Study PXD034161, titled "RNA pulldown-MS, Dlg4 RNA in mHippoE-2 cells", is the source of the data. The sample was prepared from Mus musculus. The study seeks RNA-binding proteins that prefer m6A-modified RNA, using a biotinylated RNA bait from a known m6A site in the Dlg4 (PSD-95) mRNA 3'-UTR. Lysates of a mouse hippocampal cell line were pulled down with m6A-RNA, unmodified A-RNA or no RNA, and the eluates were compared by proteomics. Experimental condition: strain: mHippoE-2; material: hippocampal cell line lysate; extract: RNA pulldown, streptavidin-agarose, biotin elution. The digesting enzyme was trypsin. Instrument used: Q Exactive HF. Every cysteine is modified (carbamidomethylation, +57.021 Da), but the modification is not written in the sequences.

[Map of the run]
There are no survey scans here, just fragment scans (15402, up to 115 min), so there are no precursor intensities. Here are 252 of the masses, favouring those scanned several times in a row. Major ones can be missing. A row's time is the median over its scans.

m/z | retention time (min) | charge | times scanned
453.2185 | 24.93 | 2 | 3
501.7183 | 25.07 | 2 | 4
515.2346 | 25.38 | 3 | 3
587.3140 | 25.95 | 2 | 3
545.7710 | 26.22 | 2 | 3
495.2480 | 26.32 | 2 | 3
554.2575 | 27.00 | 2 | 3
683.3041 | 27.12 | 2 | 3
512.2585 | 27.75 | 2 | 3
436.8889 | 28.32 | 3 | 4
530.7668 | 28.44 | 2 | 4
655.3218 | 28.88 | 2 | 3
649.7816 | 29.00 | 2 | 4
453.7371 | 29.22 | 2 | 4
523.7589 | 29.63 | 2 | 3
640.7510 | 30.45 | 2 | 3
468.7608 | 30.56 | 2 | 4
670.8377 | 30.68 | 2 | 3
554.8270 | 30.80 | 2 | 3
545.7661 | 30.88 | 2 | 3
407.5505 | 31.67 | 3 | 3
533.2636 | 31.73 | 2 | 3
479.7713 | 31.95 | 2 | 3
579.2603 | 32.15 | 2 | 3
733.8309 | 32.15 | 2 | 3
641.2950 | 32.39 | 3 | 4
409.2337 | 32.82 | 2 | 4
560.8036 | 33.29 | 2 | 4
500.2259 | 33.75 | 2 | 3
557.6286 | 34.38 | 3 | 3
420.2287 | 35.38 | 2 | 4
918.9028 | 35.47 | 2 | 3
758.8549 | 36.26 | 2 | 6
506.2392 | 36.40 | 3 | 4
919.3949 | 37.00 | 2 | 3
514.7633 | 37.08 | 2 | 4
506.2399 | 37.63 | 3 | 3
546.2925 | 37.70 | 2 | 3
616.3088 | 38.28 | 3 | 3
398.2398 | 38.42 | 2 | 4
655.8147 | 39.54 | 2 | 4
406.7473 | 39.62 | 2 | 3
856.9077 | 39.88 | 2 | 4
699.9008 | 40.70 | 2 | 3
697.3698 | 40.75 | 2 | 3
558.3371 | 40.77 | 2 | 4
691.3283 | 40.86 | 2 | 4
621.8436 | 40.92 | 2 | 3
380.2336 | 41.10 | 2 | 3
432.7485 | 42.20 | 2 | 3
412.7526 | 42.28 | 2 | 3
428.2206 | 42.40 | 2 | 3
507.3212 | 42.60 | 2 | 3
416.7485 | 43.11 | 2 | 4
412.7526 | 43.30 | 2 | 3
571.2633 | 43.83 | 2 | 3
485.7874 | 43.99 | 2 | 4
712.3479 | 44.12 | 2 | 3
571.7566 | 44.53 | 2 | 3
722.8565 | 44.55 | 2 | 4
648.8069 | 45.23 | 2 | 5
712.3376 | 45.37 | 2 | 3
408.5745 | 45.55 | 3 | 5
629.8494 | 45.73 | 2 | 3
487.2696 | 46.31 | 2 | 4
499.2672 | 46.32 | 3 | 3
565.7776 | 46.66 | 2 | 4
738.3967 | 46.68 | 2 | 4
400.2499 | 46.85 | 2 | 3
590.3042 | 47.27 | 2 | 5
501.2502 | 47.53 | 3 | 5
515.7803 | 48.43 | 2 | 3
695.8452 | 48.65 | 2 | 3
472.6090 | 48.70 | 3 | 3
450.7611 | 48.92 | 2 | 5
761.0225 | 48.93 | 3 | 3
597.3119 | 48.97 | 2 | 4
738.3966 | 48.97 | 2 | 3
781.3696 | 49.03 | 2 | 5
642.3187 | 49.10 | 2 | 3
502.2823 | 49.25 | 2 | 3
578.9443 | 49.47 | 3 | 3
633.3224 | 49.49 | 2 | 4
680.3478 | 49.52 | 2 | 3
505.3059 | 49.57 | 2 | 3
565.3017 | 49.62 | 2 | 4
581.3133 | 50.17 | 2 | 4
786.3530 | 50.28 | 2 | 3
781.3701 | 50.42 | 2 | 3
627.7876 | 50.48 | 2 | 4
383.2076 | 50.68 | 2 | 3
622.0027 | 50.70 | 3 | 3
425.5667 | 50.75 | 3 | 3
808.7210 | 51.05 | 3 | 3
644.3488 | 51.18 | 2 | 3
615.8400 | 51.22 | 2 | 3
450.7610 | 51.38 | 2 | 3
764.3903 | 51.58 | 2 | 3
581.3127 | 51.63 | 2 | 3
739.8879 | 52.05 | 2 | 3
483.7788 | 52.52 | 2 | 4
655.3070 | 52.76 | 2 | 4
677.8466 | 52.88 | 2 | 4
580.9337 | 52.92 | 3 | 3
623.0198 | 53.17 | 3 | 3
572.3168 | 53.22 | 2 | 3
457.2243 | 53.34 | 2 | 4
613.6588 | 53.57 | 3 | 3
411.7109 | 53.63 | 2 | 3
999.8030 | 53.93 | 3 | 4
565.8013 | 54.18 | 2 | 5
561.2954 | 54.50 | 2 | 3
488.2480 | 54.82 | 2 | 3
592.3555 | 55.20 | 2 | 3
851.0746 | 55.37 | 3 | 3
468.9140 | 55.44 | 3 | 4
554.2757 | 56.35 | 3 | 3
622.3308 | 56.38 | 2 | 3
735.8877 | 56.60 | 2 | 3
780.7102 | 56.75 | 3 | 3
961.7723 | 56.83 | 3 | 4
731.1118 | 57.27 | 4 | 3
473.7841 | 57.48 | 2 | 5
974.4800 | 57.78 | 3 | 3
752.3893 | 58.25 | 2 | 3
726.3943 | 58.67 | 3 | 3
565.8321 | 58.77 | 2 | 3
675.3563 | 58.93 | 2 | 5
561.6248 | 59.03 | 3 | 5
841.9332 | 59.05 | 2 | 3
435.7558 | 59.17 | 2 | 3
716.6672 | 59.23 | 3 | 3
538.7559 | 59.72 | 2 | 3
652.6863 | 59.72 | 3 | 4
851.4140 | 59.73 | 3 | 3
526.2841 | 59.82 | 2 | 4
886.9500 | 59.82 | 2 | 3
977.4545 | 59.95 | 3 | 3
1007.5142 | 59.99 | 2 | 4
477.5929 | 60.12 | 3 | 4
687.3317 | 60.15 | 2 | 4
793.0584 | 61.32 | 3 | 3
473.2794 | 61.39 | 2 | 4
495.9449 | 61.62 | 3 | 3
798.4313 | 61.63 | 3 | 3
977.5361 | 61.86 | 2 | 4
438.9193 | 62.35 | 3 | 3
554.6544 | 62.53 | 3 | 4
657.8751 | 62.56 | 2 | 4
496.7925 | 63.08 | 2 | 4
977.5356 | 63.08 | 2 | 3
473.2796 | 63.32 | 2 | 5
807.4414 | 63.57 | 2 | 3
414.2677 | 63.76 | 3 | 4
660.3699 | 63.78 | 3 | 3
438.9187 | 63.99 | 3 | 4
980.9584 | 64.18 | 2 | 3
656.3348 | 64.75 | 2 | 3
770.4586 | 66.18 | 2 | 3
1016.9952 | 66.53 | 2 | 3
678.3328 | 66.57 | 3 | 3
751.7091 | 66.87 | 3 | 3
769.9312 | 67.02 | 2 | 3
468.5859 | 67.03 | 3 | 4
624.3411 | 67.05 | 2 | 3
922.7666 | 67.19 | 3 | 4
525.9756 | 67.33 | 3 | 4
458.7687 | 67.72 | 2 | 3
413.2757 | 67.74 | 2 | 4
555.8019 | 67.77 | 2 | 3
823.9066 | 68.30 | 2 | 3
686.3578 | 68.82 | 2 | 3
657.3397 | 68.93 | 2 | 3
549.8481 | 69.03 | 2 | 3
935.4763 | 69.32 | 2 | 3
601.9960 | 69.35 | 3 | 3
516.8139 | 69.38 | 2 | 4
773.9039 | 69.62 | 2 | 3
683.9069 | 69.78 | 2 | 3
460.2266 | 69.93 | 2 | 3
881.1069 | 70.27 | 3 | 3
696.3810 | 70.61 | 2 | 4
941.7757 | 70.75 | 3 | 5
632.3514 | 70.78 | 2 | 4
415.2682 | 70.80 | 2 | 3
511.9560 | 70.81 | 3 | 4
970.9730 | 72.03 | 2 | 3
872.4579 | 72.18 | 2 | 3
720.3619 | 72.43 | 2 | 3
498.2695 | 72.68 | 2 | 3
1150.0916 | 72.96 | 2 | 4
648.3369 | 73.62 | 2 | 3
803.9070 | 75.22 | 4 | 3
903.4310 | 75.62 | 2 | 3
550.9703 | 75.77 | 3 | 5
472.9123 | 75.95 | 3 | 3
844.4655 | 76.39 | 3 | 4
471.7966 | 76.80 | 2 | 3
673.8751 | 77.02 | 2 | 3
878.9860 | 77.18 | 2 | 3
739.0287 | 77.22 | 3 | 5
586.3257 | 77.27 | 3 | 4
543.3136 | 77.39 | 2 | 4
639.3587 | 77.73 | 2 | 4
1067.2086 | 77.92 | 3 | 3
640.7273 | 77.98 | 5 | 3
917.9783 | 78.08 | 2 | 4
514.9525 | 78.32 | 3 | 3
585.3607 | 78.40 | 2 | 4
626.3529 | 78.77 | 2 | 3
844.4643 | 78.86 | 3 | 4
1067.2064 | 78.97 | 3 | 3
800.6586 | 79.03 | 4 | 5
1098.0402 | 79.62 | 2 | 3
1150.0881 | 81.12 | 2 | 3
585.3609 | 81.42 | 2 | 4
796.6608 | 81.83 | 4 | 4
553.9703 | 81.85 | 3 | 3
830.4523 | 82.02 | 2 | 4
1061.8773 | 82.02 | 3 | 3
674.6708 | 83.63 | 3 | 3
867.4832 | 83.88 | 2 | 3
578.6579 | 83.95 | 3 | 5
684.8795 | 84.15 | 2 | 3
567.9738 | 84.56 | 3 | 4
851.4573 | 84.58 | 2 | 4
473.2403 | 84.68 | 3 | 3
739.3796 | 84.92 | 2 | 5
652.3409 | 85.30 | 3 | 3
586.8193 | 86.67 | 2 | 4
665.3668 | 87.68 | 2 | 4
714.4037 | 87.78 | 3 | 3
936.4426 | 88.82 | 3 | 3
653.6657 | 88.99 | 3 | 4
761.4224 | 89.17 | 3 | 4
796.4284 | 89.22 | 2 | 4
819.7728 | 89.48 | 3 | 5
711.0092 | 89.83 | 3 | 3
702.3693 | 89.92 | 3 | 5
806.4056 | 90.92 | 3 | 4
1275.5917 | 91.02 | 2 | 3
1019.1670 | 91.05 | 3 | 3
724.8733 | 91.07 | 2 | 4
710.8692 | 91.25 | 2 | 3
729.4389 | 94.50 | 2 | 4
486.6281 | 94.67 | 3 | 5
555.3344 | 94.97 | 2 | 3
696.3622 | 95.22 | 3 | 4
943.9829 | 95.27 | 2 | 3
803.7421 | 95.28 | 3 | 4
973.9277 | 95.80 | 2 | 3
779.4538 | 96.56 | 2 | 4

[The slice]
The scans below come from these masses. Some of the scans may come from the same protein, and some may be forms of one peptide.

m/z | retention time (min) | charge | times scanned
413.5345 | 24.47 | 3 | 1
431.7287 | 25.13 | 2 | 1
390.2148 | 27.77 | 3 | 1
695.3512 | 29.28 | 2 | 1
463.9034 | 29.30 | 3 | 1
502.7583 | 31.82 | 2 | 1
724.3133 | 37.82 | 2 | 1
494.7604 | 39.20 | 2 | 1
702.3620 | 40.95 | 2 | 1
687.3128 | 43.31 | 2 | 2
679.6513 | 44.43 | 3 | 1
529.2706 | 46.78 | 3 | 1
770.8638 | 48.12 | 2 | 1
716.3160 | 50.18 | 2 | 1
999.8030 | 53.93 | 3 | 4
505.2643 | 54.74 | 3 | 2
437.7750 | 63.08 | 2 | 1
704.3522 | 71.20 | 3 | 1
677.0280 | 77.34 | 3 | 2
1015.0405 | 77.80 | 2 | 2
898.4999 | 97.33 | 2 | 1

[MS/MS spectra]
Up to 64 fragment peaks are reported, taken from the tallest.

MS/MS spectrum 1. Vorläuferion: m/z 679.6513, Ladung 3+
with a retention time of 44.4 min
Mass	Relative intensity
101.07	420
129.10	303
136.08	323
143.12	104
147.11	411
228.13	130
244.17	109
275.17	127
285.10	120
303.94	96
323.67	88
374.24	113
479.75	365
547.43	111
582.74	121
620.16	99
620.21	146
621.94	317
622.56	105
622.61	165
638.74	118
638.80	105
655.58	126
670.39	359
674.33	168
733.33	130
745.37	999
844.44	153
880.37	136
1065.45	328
ID: M(+15.99)HLLYAVQGQM(+15.99)DEDVQK (confident, 99%)
From: Ankycorbin (Rai14, Q9EP71)
Peaks accounted for:
ion	m/z
imm(Q)	101.07
y1-18	129.10
imm(Y)	136.08
y1	147.11
VQ internal	228.13
y2	275.17
b2	285.10
y3	374.24
b5	674.33
y6	733.33
b6	745.37
b7	844.44
y7	880.37
y9	1065.45

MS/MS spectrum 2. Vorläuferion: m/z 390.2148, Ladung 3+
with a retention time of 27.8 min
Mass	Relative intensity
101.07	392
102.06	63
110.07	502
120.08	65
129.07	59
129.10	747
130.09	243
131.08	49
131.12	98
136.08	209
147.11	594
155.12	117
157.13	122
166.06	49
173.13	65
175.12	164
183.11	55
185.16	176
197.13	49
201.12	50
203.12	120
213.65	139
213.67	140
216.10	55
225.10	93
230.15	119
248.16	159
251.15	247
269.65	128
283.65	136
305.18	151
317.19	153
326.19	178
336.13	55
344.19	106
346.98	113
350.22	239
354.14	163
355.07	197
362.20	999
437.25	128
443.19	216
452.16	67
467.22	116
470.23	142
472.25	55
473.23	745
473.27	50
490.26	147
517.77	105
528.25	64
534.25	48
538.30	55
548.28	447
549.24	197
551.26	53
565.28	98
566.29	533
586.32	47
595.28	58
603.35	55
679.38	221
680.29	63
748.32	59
ID: VIHSELQGGTK (confident, 99%)
From: CD109 antigen (Cd109, Q8R422)
Peaks accounted for:
ion	m/z
imm(Q)	101.07
imm(E)	102.06
imm(H)	110.07
y1-18	129.10
y1-17	130.09
y1	147.11
a2	185.16
GGT internal	216.10
HS internal	225.10
y2-18	230.15
y2	248.16
IH internal	251.15
b5^2+	283.65
y3	305.18
HSE-18 internal	336.13
y4-18	344.19
b3	350.22
HSE internal	354.14
y4	362.20
b4	437.25
IHSE internal	467.22
y9-17^2+	470.23
y5-18	472.25
y5-17	473.23
y5	490.26
a5	538.30
b5-18	548.28
b5	566.29
y6-17	586.32
y6	603.35
b6	679.38

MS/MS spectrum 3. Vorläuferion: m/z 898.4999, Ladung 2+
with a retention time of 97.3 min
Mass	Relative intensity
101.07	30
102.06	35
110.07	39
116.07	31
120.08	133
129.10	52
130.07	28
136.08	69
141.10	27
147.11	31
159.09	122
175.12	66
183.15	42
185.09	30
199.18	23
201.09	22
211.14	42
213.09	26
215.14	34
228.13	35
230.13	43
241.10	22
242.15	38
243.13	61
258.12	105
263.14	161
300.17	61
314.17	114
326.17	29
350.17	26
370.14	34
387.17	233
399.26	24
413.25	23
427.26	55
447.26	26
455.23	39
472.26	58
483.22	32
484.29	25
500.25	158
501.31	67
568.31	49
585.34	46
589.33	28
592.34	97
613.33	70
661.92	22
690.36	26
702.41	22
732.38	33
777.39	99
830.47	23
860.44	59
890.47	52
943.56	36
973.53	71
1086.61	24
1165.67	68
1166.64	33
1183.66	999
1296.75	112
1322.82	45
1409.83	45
ID: WAGKGLLGCNIIPLQR (likely, 75%)
From: 26S proteasome non-ATPase regulatory subunit 9 (Psmd9, Q9CR00), if the peptide is right
Peaks accounted for:
ion	m/z
imm(Q)	101.07
imm(W)	159.09
y1	175.12
a2	230.13
b2	258.12
y10^2+	592.34
y10-17	1166.64
y10	1183.66
y11	1296.75

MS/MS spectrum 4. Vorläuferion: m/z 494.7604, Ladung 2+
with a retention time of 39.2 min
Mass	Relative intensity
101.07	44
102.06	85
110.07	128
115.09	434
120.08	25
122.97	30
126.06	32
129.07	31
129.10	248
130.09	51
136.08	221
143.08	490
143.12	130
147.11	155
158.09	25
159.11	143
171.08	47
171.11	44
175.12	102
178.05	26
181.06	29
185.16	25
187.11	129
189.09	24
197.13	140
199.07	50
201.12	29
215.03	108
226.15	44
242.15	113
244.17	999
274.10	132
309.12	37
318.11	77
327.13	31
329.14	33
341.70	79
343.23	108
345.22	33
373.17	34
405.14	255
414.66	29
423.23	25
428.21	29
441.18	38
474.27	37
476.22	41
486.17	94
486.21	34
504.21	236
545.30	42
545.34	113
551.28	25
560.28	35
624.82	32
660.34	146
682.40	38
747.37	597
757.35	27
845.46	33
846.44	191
ID: AAVSDAMVPK (confident, 99%)
From: Ankycorbin (Rai14, Q9EP71)
Peaks accounted for:
ion	m/z
a2	115.09
y1-18	129.10
y1-17	130.09
b2	143.08
AV-28 internal	143.12
y1	147.11
VS-28 internal	159.11
AV internal	171.11
VS internal	187.11
VP internal	197.13
y2-18	226.15
b3	242.15
y2	244.17
SDA internal	274.10
DAM internal	318.11
y3	343.23
AVSD internal	373.17
SDAM internal	405.14
y4	474.27
y6	660.34
y7	747.37
y8	846.44

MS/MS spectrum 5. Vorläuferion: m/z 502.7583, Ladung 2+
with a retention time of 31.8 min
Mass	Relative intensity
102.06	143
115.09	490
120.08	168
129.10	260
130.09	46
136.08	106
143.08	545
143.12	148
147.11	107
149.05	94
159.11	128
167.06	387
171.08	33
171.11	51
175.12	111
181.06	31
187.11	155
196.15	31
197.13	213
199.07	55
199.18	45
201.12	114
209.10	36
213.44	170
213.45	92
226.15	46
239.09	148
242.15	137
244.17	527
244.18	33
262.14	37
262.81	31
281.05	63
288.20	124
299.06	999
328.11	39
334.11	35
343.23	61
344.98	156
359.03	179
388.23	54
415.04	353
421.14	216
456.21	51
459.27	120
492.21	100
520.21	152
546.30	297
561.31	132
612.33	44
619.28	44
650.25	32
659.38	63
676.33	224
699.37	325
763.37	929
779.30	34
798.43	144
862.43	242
Against scan 4, this peptide measures about 16.00 Da heavier. Recurring here: that scan's b2, b3, y1, y2 and y3. Moved by the same mass: scan 4's y6 to 676.33, y7 to 763.37, y8 to 862.43.
ID: AAVSDAM(+15.99)VPK (confident, 99%)
From: Ankycorbin (Rai14, Q9EP71)
Peaks accounted for:
ion	m/z
a2	115.09
y1-18	129.10
y1-17	130.09
b2	143.08
y1	147.11
y2-18	226.15
b3	242.15
y2	244.17
DAM(+15.99) internal	334.11
y3	343.23
SDAM(+15.99) internal	421.14
y5	561.31
y6-64	612.33
y6	676.33
y7-64	699.37
y7	763.37
y8-64	798.43
y8	862.43

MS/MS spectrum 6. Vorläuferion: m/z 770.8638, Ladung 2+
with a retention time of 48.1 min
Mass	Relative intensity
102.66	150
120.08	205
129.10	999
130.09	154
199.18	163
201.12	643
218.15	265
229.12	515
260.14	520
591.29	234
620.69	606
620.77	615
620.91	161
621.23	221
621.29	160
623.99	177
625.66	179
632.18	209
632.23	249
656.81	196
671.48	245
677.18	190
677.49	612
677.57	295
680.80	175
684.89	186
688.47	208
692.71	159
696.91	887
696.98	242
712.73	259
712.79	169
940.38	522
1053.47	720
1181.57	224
ID: EVMKLDDDETFAK (probable, 90%)
From: Supervillin (Svil, Q8K4L3)
Peaks accounted for:
ion	m/z
imm(F)	120.08
y1-18	129.10
y1-17	130.09
a2	201.12
y2	218.15
b2	229.12
y10^2+	591.29
y11^2+	656.81
y8	940.38
y9	1053.47
y10	1181.57

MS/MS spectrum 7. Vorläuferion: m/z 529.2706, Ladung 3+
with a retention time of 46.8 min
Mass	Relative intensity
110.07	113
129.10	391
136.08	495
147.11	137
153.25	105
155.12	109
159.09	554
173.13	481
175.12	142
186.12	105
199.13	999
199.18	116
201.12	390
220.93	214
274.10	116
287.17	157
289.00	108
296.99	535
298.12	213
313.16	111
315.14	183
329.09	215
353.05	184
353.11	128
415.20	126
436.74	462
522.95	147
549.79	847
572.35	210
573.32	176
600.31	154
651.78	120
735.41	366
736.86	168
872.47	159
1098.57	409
ID: LSDATPEHYLVQGR (confident, 99%)
From: Paladin (Pald1, P70261)
Peaks accounted for:
ion	m/z
imm(H)	110.07
imm(Y)	136.08
a2	173.13
y1	175.12
b2	201.12
SDA internal	274.10
y7^2+	436.74
y9^2+	549.79
y5	572.35
y10^2+	600.31
y6	735.41
y13^2+	736.86
y7	872.47
y9	1098.57

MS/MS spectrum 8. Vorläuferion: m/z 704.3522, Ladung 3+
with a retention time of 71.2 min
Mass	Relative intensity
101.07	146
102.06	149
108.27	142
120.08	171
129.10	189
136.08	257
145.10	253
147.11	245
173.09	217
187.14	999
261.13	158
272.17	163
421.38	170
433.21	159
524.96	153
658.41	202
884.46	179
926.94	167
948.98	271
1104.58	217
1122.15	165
ID: TALM(+15.99)LACETGSSNTVDALIK (probable, 90%)
From: Ankycorbin (Rai14, Q9EP71)
Peaks accounted for:
ion	m/z
imm(E)	102.06
y1-18	129.10
a2	145.10
y1	147.11
b2	173.09
y3^2+	187.14
LM(+15.99) internal	261.13
b4	433.21
y6	658.41
y11	1104.58

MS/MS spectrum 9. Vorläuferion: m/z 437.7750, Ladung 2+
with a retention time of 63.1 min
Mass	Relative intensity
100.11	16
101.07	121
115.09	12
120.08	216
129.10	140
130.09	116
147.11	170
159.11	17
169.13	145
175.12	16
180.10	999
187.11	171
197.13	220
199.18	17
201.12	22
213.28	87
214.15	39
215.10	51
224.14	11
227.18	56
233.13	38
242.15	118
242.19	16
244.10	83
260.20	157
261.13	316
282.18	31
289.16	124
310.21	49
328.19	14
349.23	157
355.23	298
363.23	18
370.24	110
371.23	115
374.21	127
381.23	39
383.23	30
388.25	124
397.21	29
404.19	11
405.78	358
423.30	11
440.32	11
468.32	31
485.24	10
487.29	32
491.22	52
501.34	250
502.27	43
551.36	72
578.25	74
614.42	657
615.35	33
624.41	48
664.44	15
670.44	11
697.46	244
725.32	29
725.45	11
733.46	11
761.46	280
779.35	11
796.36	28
ID: LM(+15.99)LLQIK (confident, 99%)
From: Supervillin (Svil, Q8K4L3)
Peaks accounted for:
ion	m/z
imm(Q)	101.07
y1-18	129.10
y1-17	130.09
y1	147.11
b2-64	197.13
a2	233.13
y2-18	242.19
y2	260.20
b2	261.13
b3-64	310.21
y6-64^2+	349.23
LLQ internal	355.23
y3-18	370.24
y3-17	371.23
b3	374.21
y6^2+	381.23
y3	388.25
parent-64^2+	405.78
b4-64	423.30
LLQI internal	468.32
b4	487.29
y4	501.34
M(+15.99)LLQ internal	502.27
b5-64	551.36
y5	614.42
b5	615.35
b6-64	664.44
y6-64	697.46
y6	761.46

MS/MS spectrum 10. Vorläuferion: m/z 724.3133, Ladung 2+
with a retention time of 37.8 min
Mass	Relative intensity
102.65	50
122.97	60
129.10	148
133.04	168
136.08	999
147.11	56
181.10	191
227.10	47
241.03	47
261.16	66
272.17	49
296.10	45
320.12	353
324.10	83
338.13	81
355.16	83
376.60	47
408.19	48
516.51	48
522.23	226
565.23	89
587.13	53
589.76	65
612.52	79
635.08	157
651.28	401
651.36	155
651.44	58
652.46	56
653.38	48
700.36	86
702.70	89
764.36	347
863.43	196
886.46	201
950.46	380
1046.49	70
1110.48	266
ID: SSYCSVIENM(+15.99)NK (confident, 99%)
From: Ankycorbin (Rai14, Q9EP71)
Peaks accounted for:
ion	m/z
y1-18	129.10
imm(C(cam))	133.04
imm(Y)	136.08
y1	147.11
y2	261.16
YC-28 internal	296.10
b3-18	320.12
YC internal	324.10
b3	338.13
y3	408.19
y4	522.23
y5	651.28
y6-64	700.36
y6	764.36
y7	863.43
y8-64	886.46
y8	950.46
y9-64	1046.49
y9	1110.48

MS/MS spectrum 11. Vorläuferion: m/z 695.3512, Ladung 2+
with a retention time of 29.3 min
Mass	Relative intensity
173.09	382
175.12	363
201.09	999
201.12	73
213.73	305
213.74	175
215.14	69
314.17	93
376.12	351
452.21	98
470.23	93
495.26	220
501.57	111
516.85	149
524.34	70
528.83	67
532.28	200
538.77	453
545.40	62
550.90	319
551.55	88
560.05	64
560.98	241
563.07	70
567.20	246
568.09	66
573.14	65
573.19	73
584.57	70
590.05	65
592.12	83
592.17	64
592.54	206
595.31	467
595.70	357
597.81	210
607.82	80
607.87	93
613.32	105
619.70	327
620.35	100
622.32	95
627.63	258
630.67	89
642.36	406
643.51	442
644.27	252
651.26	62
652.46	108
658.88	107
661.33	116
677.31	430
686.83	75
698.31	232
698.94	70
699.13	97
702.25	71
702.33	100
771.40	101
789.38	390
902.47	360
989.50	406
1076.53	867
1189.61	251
ID: AEISSIQENKDR (confident, 99%)
From: Ankycorbin (Rai14, Q9EP71)
Peaks accounted for:
ion	m/z
a2	173.09
y1	175.12
b2	201.09
IS internal	201.12
b3	314.17
b5-18	470.23
y8^2+	495.26
y4	532.28
y9^2+	538.77
y10^2+	595.31
y5	661.33
parent-17^2+	686.83
y6	789.38
y7	902.47
y8	989.50
y9	1076.53
y10	1189.61

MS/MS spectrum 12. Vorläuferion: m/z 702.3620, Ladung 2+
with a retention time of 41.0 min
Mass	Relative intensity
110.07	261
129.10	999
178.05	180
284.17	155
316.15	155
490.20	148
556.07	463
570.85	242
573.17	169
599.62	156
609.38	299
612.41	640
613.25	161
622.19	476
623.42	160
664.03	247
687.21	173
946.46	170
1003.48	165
ID: KSLEDAAEYIHK (possible, 60%)
From: Ankycorbin (Rai14, Q9EP71), if the peptide is right
Peaks accounted for:
ion	m/z
imm(H)	110.07
y1-18	129.10
y2	284.17
y8	946.46

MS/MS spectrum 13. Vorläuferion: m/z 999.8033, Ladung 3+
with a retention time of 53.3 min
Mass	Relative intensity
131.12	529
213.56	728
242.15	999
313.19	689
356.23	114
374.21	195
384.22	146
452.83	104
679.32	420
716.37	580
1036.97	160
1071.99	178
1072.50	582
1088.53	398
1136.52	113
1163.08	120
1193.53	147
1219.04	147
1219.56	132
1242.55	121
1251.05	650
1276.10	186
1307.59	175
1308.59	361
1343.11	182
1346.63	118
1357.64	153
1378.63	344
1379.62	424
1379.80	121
ID: not identified
Several fragments fit a peptide of similar m/z: LQAALDNEAGGRPAM(+15.99)EPGNGSLDLGGDAAGR, charge 3, m/z 999.48; its peaks: b2 242.15, b3 313.19, y4 374.21, b4 384.22, y8 716.37, y12 1088.53

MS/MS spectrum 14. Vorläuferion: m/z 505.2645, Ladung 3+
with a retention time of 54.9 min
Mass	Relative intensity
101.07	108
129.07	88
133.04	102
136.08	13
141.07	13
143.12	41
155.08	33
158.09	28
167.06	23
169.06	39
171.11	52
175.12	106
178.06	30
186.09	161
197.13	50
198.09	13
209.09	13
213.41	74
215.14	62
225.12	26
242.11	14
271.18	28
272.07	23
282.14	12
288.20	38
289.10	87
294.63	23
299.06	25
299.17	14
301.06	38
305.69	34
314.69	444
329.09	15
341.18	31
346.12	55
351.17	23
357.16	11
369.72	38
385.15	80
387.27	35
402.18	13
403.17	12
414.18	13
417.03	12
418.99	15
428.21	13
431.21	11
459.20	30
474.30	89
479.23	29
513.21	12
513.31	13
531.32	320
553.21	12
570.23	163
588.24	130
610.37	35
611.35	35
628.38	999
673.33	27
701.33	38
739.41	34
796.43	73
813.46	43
ID: DTWQGLYKDFLK (unlikely, 30%)
From: Speedy/RINGO cell cycle regulator family, member E4C (Spdye4c, I6XKQ3), if the peptide is right
Peaks accounted for:
ion	m/z
imm(Q)	101.07
imm(Y)	136.08
b3-18	385.15
b3	403.17
b4-18	513.21
b5-18	570.23
b5	588.24
a6	673.33
b6	701.33
y6-17	796.43
y6	813.46

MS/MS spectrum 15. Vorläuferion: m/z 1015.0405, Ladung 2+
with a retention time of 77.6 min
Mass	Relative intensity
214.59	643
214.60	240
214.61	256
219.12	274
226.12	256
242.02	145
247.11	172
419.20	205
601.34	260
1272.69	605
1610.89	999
ID: M(+15.99)VATPQITAGTILDGVNVGR (possible, 60%)
From: Supervillin (Svil, Q8K4L3), if the peptide is right
Peaks accounted for:
ion	m/z
a2	219.12
PQ internal	226.12
b2	247.11
b4	419.20
y6	601.34
y13	1272.69
y16	1610.89

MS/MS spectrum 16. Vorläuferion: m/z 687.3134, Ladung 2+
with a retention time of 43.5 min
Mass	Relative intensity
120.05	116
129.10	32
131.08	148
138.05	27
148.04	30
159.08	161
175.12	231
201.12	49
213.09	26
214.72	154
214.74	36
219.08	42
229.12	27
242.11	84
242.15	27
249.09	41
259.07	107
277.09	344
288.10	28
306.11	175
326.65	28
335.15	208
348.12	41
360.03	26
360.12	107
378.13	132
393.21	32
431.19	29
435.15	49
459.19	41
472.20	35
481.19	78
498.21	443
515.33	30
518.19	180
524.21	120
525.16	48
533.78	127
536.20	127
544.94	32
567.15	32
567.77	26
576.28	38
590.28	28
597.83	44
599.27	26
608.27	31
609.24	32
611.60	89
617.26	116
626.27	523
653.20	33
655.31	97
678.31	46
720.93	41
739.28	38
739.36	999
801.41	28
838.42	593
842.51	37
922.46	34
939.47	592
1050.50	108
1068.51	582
ID: SAM(+15.99)ETVLQYCR (confident, 99%)
From: Supervillin (Svil, Q8K4L3)
Peaks accounted for:
ion	m/z
a2	131.08
b2	159.08
y1	175.12
TV internal	201.12
AM(+15.99) internal	219.08
b3-64	242.11
LQ internal	242.15
M(+15.99)E-28 internal	249.09
M(+15.99)E-18 internal	259.07
M(+15.99)E internal	277.09
b3-18	288.10
b3	306.11
y2	335.15
AM(+15.99)E internal	348.12
M(+15.99)ET-18 internal	360.12
M(+15.99)ET internal	378.13
b4	435.15
b5-64	472.20
y3-17	481.19
y3	498.21
b5-18	518.19
b5	536.20
y9-64^2+	576.28
y9-18^2+	599.27
y9^2+	608.27
y4-17	609.24
b6-18	617.26
y4	626.27
parent-64^2+	655.31
parent-18^2+	678.31
y5	739.36
y6	838.42
y7	939.47
y8-18	1050.50
y8	1068.51

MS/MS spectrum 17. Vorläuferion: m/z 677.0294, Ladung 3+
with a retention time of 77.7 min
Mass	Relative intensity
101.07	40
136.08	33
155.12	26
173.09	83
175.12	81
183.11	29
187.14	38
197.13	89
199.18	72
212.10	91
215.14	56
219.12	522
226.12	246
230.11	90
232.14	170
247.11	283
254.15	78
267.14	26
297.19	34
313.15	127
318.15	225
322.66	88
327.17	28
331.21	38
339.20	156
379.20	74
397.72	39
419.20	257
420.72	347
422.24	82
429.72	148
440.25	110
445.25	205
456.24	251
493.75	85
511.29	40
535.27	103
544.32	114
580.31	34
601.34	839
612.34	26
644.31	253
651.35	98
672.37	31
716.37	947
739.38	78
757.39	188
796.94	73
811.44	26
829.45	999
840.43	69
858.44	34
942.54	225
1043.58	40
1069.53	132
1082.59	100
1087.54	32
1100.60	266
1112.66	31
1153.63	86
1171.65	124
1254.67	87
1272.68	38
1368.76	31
ID: M(+15.99)VATPQITAGTILDGVNVGR (confident, 99%)
From: Supervillin (Svil, Q8K4L3)
Peaks accounted for:
ion	m/z
imm(Q)	101.07
AT internal	173.09
y1	175.12
b2-64	183.11
IT-28 internal	187.14
IT-18 internal	197.13
TAG-18 internal	212.10
IT internal	215.14
a2	219.12
PQ internal	226.12
TAG internal	230.11
y2	232.14
b2	247.11
b3-64	254.15
b3	318.15
TPQ internal	327.17
y3	331.21
PQI internal	339.20
b4	419.20
TPQI internal	440.25
y4	445.25
PQITA internal	511.29
y5	544.32
b6-64	580.31
y6	601.34
b6	644.31
y7	716.37
b7-18	739.38
b7	757.39
y16-18^2+	796.94
y8-18	811.44
y8	829.45
b8-18	840.43
b8	858.44
y9	942.54
y10	1043.58
b11-18	1069.53
y11-18	1082.59
b11	1087.54
y11	1100.60
y12-18	1153.63
y12	1171.65
y13-18	1254.67
y13	1272.68

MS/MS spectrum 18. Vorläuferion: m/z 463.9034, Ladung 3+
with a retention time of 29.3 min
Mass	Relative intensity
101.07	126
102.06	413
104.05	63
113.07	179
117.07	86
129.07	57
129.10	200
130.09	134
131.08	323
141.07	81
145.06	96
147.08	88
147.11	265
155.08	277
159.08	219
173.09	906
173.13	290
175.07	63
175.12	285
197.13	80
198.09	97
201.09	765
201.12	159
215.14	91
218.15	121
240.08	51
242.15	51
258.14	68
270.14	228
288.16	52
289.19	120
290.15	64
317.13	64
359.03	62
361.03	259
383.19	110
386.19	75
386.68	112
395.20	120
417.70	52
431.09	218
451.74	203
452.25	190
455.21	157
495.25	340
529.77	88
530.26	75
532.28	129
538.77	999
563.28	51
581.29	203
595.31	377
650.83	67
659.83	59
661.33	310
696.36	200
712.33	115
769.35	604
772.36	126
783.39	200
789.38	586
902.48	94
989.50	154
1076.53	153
The same neutral mass as scan 11, in a different charge state and at about the same time. Recurring here: that scan's y5, y6, y7, y8, y8^2+, y9, y9^2+ and y10^2+.
ID: AEISSIQENKDR (confident, 99%)
From: Ankycorbin (Rai14, Q9EP71)
Peaks accounted for:
ion	m/z
imm(Q)	101.07
imm(E)	102.06
SS-28 internal	147.08
a2	173.09
IS-28 internal	173.13
SS internal	175.07
y1	175.12
b2	201.09
IS internal	201.12
IQ internal	242.15
ISS-18 internal	270.14
ISS internal	288.16
y2	290.15
b4-18	383.19
y6-18^2+	386.19
y6-17^2+	386.68
y6^2+	395.20
y7^2+	451.74
y8^2+	495.25
y9-18^2+	529.77
y9-17^2+	530.26
y4	532.28
y9^2+	538.77
y10^2+	595.31
y11-18^2+	650.83
y11^2+	659.83
y5	661.33
y6-17	772.36
y6	789.38
y7	902.48
y8	989.50
y9	1076.53

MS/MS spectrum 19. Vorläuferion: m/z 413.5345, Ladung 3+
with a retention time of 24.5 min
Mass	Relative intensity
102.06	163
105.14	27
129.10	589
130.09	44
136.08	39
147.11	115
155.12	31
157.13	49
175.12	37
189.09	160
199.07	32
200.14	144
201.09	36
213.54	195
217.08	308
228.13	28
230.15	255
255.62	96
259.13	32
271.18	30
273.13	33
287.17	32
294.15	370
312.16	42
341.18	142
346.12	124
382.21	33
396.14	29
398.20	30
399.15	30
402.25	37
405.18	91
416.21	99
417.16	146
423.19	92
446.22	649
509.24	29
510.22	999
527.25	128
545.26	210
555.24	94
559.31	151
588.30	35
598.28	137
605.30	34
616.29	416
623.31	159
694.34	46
ID: AKSEEALSEM(+15.99)K (confident, 99%)
From: Ankycorbin (Rai14, Q9EP71)
Peaks accounted for:
ion	m/z
imm(E)	102.06
y1-18	129.10
y1-17	130.09
y1	147.11
SE-28 internal	189.09
SE-18 internal	199.07
b2	200.14
EA internal	201.09
SE internal	217.08
y2-64	230.15
y4^2+	255.62
b5^2+	273.13
b3	287.17
y2	294.15
y5^2+	312.16
SEE internal	346.12
b4-18	398.20
y3-18	405.18
b4	416.21
SEEA internal	417.16
y3	423.19
y4-64	446.22
y4	510.22
b5-18	527.25
b5	545.26
y5-64	559.31
a6	588.30
b6-18	598.28
y5-18	605.30
b6	616.29
y5	623.31
y6	694.34

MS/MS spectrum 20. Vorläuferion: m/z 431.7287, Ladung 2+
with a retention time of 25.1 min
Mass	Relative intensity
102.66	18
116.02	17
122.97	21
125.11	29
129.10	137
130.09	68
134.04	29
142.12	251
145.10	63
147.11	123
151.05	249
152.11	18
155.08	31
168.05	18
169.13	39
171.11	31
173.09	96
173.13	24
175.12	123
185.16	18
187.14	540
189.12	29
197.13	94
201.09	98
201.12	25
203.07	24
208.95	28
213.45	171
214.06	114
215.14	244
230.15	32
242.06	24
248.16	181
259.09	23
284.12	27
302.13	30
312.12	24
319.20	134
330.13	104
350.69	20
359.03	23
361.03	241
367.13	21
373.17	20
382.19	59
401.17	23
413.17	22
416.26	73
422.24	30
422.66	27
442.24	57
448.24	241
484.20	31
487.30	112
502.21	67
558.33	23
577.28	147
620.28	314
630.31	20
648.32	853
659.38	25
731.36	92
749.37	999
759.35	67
ID: ITAEEATK (confident, 99%)
From: ATP-dependent 6-phosphofructokinase, muscle type (Pfkm, P47857) (or a close relative)
Peaks accounted for:
ion	m/z
y1-18	129.10
y1-17	130.09
TA-28 internal	145.10
y1	147.11
TA-18 internal	155.08
TA internal	173.09
a2	187.14
b2-18	197.13
AE internal	201.09
b2	215.14
y2-18	230.15
y2	248.16
EE internal	259.09
TAE-18 internal	284.12
TAE internal	302.13
AEE-18 internal	312.12
y3	319.20
AEE internal	330.13
AEEA internal	401.17
y4	448.24
y5	577.28
y6-18	630.31
y6	648.32
y7-18	731.36
y7	749.37

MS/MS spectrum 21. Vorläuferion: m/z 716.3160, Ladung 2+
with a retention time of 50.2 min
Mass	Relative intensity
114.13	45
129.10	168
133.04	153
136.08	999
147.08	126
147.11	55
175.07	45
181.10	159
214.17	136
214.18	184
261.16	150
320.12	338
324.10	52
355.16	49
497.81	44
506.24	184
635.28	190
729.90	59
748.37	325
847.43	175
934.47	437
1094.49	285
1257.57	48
Compared with scan 10, the neutral mass is about 15.99 Da lighter. Recurring here: scan 10's y1 and y2. Moved by the same mass: scan 10's y4 to 506.24, y5 to 635.28, y6 to 748.37, y7 to 847.43, y8 to 934.47.
ID: SSYCSVIENMNK (confident, 99%)
From: Ankycorbin (Rai14, Q9EP71)
Peaks accounted for:
ion	m/z
y1-18	129.10
imm(C(cam))	133.04
imm(Y)	136.08
a2	147.08
y1	147.11
b2	175.07
y2	261.16
b3-18	320.12
YC internal	324.10
y4	506.24
y5	635.28
y6	748.37
y7	847.43
y8	934.47
y9	1094.49
y10	1257.57

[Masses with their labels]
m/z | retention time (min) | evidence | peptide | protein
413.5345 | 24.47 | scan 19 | AKSEEALSEM(+15.99)K | Rai14
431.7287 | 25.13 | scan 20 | ITAEEATK | Pfkm (or a close relative)
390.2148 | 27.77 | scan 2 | VIHSELQGGTK | Cd109
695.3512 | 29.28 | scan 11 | AEISSIQENKDR | Rai14
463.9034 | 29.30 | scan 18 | AEISSIQENKDR | Rai14
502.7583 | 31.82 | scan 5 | AAVSDAM(+15.99)VPK | Rai14
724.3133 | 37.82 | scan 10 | SSYCSVIENM(+15.99)NK | Rai14
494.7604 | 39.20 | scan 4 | AAVSDAMVPK | Rai14
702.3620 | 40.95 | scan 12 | KSLEDAAEYIHK (uncertain) | Rai14, if the peptide is right
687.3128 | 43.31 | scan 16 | SAM(+15.99)ETVLQYCR | Svil
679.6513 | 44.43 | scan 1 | M(+15.99)HLLYAVQGQM(+15.99)DEDVQK | Rai14
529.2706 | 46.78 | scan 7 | LSDATPEHYLVQGR | Pald1
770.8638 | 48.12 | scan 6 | EVMKLDDDETFAK | Svil
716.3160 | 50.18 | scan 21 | SSYCSVIENMNK | Rai14
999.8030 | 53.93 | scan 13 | no label | -
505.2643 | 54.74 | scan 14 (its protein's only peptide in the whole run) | DTWQGLYKDFLK (only a guess) | Spdye4c, if the peptide is right (rests on one peptide)
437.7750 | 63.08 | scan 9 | LM(+15.99)LLQIK | Svil
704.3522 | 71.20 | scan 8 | TALM(+15.99)LACETGSSNTVDALIK | Rai14
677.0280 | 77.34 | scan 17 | M(+15.99)VATPQITAGTILDGVNVGR | Svil
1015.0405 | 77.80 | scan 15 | M(+15.99)VATPQITAGTILDGVNVGR (uncertain) | Svil, if the peptide is right
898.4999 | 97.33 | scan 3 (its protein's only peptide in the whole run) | WAGKGLLGCNIIPLQR (uncertain) | Psmd9, if the peptide is right (rests on one peptide)

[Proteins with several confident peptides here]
- Scans 1, 4, 5, 8, 10, 11, 18, 19 and 21: 6 peptides of Ankycorbin (Rai14, Q9EP71). These scans cover residues 187-206, 314-325, 581-592, 692-702, 776-785 and 947-963 of its 979 residues. Scan 12 may belong here too.
- Scans 6, 9, 16 and 17: 4 peptides of Supervillin (Svil, Q8K4L3). These scans cover residues 1254-1266, 1399-1405, 1671-1690 and 2038-2048 of its 2170 residues. Scan 15 may belong here too.